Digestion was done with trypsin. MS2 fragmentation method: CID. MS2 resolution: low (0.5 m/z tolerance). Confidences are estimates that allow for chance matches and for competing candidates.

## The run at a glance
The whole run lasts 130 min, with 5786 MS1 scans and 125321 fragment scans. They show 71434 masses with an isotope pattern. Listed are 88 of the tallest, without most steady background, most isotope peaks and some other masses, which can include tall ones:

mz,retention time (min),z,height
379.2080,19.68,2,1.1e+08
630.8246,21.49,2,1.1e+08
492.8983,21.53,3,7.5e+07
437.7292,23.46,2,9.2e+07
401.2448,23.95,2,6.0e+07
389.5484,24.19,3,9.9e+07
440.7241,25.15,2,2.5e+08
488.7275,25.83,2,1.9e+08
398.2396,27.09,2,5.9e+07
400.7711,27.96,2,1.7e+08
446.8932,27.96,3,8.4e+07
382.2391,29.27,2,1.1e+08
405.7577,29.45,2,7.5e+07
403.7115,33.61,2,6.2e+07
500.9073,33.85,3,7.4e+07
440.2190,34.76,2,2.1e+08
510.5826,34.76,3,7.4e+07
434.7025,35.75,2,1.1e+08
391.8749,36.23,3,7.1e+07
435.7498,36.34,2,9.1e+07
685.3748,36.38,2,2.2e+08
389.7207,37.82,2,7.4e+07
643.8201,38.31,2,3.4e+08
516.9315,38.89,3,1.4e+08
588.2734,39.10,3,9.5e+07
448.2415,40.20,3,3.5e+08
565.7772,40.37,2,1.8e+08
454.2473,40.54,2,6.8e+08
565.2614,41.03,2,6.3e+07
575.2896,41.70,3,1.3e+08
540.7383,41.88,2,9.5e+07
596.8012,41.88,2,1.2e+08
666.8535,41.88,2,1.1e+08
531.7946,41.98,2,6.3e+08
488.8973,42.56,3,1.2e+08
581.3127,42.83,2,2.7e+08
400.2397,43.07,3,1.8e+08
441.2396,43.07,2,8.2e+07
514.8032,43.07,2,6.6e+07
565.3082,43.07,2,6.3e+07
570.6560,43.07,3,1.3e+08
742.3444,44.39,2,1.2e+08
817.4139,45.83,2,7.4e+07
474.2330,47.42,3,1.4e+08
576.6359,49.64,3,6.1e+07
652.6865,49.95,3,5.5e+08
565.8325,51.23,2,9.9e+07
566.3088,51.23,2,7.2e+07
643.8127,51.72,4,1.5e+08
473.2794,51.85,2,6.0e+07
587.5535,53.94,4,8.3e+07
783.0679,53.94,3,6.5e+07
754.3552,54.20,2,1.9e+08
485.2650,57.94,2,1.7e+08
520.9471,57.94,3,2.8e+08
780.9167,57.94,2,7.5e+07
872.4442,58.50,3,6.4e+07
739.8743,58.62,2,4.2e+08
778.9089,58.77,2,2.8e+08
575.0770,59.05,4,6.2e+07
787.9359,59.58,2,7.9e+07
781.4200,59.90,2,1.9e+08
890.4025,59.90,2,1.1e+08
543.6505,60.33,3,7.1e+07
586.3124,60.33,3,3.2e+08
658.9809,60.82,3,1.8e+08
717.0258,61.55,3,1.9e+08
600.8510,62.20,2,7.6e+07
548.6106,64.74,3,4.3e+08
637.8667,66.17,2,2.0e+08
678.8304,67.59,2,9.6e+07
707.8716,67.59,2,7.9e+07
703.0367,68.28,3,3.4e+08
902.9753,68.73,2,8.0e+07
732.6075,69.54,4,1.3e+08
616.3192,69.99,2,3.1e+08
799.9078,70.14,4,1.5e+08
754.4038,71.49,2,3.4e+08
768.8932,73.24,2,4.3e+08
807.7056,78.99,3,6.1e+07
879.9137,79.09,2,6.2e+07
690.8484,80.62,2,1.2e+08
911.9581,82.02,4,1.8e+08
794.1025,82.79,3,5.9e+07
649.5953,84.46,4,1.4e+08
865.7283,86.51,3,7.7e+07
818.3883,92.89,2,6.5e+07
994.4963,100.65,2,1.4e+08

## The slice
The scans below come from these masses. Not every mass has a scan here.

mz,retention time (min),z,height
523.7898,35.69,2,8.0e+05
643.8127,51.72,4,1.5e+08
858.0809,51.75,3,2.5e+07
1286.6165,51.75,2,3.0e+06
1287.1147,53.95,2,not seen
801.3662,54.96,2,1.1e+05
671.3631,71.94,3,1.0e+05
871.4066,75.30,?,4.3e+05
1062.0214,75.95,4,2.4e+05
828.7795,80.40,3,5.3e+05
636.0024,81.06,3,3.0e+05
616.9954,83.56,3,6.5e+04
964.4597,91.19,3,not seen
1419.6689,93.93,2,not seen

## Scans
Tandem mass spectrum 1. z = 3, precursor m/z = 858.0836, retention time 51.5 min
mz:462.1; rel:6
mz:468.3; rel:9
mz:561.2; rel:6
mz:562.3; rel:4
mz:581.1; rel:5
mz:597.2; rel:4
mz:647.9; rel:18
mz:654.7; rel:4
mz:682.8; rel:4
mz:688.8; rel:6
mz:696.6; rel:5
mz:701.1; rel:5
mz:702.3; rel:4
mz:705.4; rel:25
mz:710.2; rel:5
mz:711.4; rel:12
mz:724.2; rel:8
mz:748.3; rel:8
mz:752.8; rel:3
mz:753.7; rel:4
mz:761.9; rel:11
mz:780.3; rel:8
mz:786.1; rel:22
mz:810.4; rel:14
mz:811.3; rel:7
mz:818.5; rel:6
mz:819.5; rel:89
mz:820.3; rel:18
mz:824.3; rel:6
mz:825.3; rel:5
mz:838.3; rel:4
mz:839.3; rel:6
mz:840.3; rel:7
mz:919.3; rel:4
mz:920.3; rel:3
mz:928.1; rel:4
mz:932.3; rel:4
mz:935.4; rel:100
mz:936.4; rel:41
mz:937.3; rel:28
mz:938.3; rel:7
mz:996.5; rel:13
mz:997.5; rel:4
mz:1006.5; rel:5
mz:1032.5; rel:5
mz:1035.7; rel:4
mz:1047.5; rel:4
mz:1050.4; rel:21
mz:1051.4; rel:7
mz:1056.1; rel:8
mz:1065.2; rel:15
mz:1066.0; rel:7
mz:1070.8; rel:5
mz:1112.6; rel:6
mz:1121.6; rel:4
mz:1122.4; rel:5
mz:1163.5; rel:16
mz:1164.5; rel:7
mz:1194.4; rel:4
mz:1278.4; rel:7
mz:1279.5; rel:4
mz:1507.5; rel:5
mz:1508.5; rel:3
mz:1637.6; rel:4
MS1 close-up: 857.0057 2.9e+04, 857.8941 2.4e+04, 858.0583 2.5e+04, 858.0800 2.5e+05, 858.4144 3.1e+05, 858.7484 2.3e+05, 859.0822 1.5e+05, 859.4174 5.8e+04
Rank 1: TDLNHENLKGGDDLDPNYVLSSR, 99%
Identified fragments: [(462.1, "y4"), (561.2, "y5"), (724.2, "y6"), (838.3, "y7"), (935.4, "y8"), (468.3, "y8^2"), (1050.4, "y9"), (1163.5, "y10"), (1278.4, "y11"), (1507.5, "y14"), (996.5, "y18^2"), (1065.2, "y19^2"), (786.1, "y21^3"), (581.1, "b5"), (710.2, "b6"), (824.3, "b7"), (1122.4, "b10"), (647.9, "b12^2"), (705.4, "b13^2"), (761.9, "b14^2"), (1637.6, "b15"), (819.5, "b15^2"), (1006.5, "b18^2"), (1112.6, "b20^2"), (1032.5, "y9-H2O"), (919.3, "b8-H2O"), (752.8, "b14-H2O^2"), (810.4, "b15-H2O^2"), (1056.1, "b19^2 or y19-H2O^2"), (936.4, "y8 M+1"), (1051.4, "y9 M+1"), (1164.5, "y10 M+1"), (1279.5, "y11 M+1"), (1508.5, "y14 M+1")]

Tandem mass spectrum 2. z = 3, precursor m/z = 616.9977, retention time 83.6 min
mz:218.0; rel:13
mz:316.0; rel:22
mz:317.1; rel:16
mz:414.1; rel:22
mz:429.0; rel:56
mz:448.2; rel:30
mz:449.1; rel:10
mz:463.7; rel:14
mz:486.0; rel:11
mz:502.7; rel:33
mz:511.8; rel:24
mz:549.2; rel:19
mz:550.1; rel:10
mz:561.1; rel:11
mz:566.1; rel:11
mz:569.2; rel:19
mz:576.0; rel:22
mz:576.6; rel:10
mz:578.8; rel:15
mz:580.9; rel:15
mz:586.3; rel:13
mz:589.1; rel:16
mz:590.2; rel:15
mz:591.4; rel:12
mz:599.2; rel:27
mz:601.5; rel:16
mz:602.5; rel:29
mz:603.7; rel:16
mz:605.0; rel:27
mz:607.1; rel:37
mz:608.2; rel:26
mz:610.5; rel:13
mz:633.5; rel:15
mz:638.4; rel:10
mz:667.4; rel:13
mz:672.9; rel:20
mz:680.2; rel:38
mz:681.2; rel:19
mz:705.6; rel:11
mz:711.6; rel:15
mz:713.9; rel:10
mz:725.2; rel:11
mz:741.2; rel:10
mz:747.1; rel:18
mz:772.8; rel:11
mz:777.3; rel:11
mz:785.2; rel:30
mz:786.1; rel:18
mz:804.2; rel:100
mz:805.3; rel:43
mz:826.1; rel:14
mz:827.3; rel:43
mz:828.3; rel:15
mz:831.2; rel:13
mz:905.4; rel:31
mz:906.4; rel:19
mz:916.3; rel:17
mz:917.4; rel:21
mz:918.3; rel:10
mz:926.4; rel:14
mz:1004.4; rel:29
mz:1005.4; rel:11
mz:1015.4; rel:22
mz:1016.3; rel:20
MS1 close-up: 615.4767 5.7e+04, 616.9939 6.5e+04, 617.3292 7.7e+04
Rank 1: ELNARPLEVFMCSVLK, 99%
Identified fragments: [(549.2, "y5"), (680.2, "y6"), (827.3, "y7"), (926.4, "y8"), (463.7, "y8^2"), (633.5, "y11^2"), (711.6, "y12^2"), (747.1, "y13^2"), (804.2, "y14^2"), (511.8, "b9^2"), (502.7, "b9-H2O^2"), (681.2, "y6 M+1"), (828.3, "y7 M+1")]

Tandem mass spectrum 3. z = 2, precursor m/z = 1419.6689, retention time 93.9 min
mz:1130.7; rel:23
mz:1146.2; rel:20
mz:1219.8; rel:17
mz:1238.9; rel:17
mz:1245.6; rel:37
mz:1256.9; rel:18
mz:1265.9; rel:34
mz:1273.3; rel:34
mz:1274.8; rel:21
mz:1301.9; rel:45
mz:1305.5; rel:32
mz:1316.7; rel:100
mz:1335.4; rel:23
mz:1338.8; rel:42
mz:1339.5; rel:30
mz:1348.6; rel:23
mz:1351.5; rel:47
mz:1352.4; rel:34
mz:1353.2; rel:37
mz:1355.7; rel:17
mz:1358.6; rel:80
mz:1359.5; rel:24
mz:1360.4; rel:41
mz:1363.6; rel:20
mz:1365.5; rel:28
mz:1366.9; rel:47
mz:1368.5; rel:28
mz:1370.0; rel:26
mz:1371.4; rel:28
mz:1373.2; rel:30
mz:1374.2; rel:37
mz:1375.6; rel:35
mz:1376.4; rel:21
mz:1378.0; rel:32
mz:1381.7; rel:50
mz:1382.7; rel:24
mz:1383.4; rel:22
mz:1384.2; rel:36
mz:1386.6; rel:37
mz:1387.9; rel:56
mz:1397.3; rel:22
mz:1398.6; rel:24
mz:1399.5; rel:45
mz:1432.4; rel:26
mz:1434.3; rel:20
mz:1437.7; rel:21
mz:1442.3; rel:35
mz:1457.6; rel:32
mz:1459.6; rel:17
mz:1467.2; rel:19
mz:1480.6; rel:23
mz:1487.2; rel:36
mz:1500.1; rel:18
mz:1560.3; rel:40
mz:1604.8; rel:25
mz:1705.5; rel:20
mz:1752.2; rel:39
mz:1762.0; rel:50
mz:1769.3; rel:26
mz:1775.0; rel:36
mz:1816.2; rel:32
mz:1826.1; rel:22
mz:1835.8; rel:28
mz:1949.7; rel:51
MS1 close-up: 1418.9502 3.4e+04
Rank 1: unknown

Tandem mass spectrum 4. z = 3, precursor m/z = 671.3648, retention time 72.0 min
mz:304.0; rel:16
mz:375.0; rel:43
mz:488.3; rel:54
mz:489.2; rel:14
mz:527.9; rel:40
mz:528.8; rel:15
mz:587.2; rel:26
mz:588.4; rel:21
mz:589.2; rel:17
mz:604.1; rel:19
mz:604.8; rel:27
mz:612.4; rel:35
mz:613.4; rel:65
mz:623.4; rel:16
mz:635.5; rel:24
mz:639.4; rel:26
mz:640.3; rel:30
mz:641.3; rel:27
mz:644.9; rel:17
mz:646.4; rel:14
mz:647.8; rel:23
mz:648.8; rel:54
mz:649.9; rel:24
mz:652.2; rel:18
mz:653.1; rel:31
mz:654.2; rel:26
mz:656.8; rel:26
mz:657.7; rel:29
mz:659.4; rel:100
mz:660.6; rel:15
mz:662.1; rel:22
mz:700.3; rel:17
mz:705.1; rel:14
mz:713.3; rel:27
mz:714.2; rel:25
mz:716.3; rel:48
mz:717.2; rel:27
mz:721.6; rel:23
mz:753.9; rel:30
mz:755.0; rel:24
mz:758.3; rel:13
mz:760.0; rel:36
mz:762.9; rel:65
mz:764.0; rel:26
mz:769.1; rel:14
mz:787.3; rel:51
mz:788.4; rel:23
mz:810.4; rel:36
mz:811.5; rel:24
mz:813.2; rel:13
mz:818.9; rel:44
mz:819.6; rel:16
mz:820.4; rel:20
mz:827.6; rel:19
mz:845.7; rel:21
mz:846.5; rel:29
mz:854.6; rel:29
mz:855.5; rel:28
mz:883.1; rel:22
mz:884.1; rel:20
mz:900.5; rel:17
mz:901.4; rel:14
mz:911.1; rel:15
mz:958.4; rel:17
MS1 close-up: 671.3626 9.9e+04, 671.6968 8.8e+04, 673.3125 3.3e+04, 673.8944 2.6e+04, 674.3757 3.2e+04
Rank 1: GEKGNPGFLGPIGHPGPVGPK, 75%
Identified fragments: [(958.4, "y10"), (640.3, "b7"), (787.3, "b8"), (900.5, "b9"), (527.9, "b11^2")]

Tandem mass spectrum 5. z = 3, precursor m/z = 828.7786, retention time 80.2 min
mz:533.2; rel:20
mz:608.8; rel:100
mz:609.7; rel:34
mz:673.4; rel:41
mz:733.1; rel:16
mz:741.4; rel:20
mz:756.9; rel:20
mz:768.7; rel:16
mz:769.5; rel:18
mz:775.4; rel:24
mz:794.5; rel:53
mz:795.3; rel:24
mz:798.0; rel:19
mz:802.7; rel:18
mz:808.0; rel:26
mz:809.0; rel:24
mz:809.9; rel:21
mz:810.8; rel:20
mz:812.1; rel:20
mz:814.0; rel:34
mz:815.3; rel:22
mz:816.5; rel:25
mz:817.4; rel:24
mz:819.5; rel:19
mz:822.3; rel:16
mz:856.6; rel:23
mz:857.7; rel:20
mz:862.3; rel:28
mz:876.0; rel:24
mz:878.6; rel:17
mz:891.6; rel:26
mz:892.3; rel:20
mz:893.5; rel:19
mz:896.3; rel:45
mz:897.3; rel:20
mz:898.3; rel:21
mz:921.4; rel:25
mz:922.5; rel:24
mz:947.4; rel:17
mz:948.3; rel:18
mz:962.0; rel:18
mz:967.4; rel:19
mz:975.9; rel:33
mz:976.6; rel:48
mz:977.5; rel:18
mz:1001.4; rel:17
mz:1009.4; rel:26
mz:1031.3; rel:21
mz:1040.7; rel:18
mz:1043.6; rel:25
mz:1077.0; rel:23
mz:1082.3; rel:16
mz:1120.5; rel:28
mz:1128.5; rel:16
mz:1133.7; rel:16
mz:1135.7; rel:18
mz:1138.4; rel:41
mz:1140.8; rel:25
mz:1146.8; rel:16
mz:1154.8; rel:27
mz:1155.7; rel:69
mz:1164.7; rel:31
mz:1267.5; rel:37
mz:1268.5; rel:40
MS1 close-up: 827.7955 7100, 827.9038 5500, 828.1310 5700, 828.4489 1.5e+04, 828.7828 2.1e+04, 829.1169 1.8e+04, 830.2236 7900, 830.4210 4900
Rank 1: RANLLQAEIEELRATLEQTER as its M+1 isotope, 35% / RAN(+0.98)LLQAEIEELRATLEQTER, 35% / RANLLQ(+0.98)AEIEELRATLEQTER, 15%
Identified fragments (first sequence): [(533.2, "y4"), (775.4, "y6"), (947.4, "y8"), (608.8, "y10^2"), (673.4, "y11^2"), (794.5, "y13^2"), (1128.5, "y19^2"), (896.3, "b8"), (1009.4, "b9"), (1138.4, "b10"), (1267.5, "b11"), (768.7, "b13^2"), (975.9, "b17^2"), (897.3, "b8 M+1")]

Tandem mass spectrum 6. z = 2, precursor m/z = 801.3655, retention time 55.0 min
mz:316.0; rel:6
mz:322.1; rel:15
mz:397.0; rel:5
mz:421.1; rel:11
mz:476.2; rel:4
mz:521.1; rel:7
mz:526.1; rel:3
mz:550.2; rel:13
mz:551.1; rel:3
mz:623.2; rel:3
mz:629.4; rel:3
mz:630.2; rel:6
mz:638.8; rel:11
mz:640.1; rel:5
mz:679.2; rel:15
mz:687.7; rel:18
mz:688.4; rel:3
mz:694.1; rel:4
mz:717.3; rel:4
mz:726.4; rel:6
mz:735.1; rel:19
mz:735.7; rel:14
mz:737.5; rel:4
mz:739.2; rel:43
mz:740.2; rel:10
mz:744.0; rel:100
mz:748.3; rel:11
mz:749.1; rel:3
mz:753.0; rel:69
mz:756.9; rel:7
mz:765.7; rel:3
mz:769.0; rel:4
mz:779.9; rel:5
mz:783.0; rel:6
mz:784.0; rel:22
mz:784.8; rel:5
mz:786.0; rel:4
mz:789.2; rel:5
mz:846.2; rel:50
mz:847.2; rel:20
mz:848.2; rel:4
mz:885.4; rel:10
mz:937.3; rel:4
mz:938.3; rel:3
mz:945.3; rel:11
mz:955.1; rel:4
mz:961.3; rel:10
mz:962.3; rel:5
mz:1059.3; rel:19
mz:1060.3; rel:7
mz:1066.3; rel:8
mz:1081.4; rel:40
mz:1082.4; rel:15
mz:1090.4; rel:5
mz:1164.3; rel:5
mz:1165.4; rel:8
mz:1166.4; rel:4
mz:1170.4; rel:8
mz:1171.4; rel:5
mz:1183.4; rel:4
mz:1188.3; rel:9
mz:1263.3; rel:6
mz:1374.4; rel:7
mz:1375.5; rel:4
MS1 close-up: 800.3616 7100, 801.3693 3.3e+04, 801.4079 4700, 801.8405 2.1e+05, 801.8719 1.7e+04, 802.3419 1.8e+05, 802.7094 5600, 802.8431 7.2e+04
Rank 1: YDGGQPVTGYLM(+15.99)ER, 60%
Identified fragments: [(784.0, "y6"), (885.4, "y7"), (1081.4, "y9"), (521.1, "b5"), (717.3, "b7"), (784.8, "y6 M+1"), (1082.4, "y9 M+1")]

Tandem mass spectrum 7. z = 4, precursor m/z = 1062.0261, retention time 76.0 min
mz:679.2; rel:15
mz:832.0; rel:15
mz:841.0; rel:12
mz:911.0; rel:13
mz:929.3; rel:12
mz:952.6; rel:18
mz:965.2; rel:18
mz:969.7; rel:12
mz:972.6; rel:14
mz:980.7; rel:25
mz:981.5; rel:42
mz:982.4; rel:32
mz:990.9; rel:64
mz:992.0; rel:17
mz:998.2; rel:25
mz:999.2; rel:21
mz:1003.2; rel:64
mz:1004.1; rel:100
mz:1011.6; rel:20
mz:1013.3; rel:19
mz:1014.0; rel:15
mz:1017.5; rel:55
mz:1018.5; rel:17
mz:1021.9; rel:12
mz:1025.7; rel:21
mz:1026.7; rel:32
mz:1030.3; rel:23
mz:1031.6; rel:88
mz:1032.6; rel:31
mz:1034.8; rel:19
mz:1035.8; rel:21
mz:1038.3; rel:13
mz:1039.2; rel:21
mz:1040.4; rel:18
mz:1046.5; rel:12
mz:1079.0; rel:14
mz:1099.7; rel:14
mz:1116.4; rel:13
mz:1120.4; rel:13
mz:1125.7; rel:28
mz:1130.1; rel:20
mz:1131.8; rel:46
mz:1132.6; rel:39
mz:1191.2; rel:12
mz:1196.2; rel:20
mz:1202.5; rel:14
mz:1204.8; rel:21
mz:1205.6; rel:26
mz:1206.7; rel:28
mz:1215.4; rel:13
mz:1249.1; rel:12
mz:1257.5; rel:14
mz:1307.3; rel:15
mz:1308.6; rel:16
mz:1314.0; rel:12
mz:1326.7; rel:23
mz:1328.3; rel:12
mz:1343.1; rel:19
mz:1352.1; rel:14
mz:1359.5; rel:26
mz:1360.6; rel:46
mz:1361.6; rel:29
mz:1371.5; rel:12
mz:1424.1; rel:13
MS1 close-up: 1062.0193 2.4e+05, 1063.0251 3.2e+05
Rank 1: MFIIDKVDGDVC(+57.02)SLNEFSITGSTYAPEGEVLKN(+0.98)DKPVR, 30%
Identified fragments: [(1031.6, "y19^2"), (1131.8, "y21^2"), (1326.7, "y24^2"), (952.6, "y8-H2O or y17^2")]

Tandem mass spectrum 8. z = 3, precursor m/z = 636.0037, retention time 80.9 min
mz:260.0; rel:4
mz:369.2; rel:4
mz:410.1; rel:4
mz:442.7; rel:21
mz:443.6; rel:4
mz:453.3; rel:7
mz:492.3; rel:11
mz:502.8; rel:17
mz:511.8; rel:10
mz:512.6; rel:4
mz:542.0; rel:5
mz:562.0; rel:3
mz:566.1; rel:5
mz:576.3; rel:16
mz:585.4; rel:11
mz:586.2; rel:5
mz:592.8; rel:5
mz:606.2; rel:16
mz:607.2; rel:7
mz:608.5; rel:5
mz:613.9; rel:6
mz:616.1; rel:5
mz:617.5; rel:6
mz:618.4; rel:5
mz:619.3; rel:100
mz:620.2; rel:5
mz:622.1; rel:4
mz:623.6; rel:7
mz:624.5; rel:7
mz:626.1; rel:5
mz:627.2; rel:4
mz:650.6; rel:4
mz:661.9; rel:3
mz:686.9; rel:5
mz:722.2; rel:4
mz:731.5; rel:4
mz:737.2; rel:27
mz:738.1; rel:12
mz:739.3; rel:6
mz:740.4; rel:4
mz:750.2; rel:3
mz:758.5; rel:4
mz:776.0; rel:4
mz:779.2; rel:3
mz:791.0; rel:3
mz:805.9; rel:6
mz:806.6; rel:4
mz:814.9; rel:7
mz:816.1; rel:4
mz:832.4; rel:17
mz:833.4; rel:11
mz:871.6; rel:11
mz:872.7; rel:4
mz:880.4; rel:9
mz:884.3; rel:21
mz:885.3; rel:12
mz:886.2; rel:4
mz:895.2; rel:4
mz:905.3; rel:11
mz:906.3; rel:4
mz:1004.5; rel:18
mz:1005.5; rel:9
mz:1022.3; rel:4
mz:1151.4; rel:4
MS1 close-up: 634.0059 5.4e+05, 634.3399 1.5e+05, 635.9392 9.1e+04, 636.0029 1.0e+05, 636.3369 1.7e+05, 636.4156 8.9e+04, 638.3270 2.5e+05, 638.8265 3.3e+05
Relative to scan 2, the neutral mass is about 57.02 Da heavier. The peaks in common include that scan's b9^2. Shifted by that mass, divided by the ion's charge: scan 2's y5 to 606.2, y6 to 737.2, y7 to 884.3, y8^2 to 492.3, y11^2 to 661.9.
Rank 1: ELNARPLEVFMC(+57.02)SVLK, 99%
Identified fragments: [(260.0, "y2"), (606.2, "y5"), (737.2, "y6"), (884.3, "y7"), (442.7, "y7^2"), (492.3, "y8^2"), (661.9, "y11^2"), (832.4, "y14^2"), (511.8, "b9^2"), (585.4, "b10^2"), (410.1, "b4-H2O"), (905.3, "b8-H2O"), (1004.5, "b9-H2O"), (502.8, "b9-H2O^2"), (576.3, "b10-H2O^2"), (871.6, "b15-H2O^2"), (607.2, "y5 M+1"), (738.1, "y6 M+1"), (885.3, "y7 M+1"), (906.3, "b8-H2O M+1"), (1005.5, "b9-H2O M+1")]

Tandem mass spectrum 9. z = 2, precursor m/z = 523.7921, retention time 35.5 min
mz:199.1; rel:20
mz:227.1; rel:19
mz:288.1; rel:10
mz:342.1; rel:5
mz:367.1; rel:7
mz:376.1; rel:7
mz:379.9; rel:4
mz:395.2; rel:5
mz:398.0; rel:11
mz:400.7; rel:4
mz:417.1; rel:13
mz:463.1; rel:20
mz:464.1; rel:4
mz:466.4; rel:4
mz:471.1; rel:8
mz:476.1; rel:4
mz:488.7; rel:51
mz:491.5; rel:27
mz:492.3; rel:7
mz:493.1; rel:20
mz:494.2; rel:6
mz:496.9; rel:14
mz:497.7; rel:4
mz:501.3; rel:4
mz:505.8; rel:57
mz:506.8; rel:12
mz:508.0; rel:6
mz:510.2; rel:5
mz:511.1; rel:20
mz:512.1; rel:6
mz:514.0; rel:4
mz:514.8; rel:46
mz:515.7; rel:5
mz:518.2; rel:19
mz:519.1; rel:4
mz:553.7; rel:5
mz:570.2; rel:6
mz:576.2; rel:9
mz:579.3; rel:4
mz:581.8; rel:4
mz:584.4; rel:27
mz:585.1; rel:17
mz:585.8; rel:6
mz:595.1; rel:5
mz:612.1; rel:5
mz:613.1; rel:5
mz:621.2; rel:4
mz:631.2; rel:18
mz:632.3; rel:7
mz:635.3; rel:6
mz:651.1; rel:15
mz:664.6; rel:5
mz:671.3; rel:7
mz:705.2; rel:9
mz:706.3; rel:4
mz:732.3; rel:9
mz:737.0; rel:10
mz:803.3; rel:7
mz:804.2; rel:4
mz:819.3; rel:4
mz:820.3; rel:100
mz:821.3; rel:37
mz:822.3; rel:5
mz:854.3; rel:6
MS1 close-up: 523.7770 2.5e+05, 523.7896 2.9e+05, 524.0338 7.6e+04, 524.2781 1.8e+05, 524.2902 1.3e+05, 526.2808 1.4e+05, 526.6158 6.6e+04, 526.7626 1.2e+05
Rank 1: LIN(+0.98)ELSTQK, 95%
Identified fragments: [(376.1, "y3"), (463.1, "y4"), (576.2, "y5"), (705.2, "y6"), (820.3, "y7"), (227.1, "b2"), (342.1, "b3"), (471.1, "b4"), (671.3, "b6"), (803.3, "y7-NH3"), (199.1, "a2"), (514.8, "parent-H2O^2"), (464.1, "y4 M+1"), (706.3, "y6 M+1"), (804.2, "y7-NH3 M+1"), (821.3, "y7 M+1")]

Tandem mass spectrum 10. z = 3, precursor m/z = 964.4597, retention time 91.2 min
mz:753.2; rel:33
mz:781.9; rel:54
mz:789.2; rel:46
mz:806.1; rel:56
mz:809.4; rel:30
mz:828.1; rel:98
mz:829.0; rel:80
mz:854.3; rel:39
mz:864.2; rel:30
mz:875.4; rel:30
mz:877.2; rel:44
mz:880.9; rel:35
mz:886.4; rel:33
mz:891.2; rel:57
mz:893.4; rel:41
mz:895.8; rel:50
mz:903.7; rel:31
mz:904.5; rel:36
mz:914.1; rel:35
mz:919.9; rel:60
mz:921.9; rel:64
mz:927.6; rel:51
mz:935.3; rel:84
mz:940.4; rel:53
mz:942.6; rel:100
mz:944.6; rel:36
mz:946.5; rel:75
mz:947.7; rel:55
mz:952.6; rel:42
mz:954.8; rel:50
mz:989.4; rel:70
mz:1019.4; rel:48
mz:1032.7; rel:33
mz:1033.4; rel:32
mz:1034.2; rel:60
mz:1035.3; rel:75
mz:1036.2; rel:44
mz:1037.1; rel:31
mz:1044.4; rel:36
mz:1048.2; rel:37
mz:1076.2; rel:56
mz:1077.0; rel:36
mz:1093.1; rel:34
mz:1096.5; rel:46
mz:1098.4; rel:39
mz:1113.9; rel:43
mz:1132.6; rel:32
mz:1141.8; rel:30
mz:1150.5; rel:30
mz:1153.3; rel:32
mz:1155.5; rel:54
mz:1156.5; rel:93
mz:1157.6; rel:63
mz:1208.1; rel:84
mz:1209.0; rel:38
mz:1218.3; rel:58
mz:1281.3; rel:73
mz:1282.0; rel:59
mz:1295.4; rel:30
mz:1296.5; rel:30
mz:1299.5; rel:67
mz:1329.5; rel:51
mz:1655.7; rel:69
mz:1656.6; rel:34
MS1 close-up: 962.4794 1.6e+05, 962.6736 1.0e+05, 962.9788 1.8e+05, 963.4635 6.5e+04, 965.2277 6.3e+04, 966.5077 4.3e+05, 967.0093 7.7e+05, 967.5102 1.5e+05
Rank 1: ENSPEPSERLIQESSGAPPPEANSLQGA, 60%
Identified fragments: [(789.2, "y8"), (886.4, "y9"), (1295.4, "y14"), (1076.2, "y21^2"), (1281.3, "y25^2"), (954.8, "b18^2"), (1296.5, "y14 M+1")]

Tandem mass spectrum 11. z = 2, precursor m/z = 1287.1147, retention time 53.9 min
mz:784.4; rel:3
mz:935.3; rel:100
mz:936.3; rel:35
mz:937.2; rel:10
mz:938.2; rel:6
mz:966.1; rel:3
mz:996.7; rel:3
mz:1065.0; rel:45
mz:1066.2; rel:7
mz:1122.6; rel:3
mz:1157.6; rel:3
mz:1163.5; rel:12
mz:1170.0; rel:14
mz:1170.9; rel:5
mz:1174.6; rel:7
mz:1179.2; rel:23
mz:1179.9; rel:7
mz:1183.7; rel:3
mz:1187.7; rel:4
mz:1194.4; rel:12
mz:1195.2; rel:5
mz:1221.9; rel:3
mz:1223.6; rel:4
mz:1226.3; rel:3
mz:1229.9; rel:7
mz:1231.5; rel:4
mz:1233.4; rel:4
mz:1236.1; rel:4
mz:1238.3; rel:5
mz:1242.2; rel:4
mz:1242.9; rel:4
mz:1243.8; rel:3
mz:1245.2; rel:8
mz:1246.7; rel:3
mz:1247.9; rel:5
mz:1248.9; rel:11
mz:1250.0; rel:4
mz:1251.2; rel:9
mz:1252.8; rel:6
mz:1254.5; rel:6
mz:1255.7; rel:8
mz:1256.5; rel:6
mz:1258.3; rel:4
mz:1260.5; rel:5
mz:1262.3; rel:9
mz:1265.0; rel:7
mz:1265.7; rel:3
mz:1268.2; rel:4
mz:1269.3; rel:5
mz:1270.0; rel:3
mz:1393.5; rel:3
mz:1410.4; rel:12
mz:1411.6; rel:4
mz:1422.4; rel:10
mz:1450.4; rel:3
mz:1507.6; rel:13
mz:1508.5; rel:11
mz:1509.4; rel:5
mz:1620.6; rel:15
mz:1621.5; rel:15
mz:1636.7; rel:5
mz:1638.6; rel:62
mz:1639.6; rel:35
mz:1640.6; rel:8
Against scan 1, the neutral mass is about 0.99 Da heavier. The peaks in common include scan 1's y8, y10, y14 and y19^2.
Rank 1: TDLN(+0.98)HENLKGGDDLDPNYVLSSR, 85% / TDLNHEN(+0.98)LKGGDDLDPNYVLSSR, 5%
The doubt is over which residue is modified.
Identified fragments (first sequence): [(935.3, "y8"), (1163.5, "y10"), (1507.6, "y14"), (1065.0, "y19^2"), (1179.2, "y21^2"), (1410.4, "b13"), (1638.6, "b15"), (1260.5, "y11-H2O"), (1170.0, "y21-H2O^2"), (1620.6, "b15-H2O"), (936.3, "y8 M+1"), (1411.6, "b13 M+1"), (1508.5, "y14 M+1"), (1639.6, "b15 M+1")]

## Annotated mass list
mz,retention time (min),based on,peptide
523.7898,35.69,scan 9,LIN(+0.98)ELSTQK
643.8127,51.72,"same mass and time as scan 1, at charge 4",TDLNHENLKGGDDLDPNYVLSSR
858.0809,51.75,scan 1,TDLNHENLKGGDDLDPNYVLSSR
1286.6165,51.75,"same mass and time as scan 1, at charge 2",TDLNHENLKGGDDLDPNYVLSSR
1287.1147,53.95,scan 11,TDLN(+0.98)HENLKGGDDLDPNYVLSSR (site uncertain)
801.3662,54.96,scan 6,YDGGQPVTGYLM(+15.99)ER (uncertain)
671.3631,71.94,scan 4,GEKGNPGFLGPIGHPGPVGPK (uncertain)
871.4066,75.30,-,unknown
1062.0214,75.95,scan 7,MFIIDKVDGDVC(+57.02)SLNEFSITGSTYAPEGEVLKN(+0.98)DKPVR (only a guess)
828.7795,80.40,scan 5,RANLLQAEIEELRATLEQTER as its M+1 isotope (modification uncertain)
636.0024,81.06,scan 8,ELNARPLEVFMC(+57.02)SVLK
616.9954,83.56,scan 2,ELNARPLEVFMCSVLK
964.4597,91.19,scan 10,ENSPEPSERLIQESSGAPPPEANSLQGA (uncertain)
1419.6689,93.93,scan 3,unknown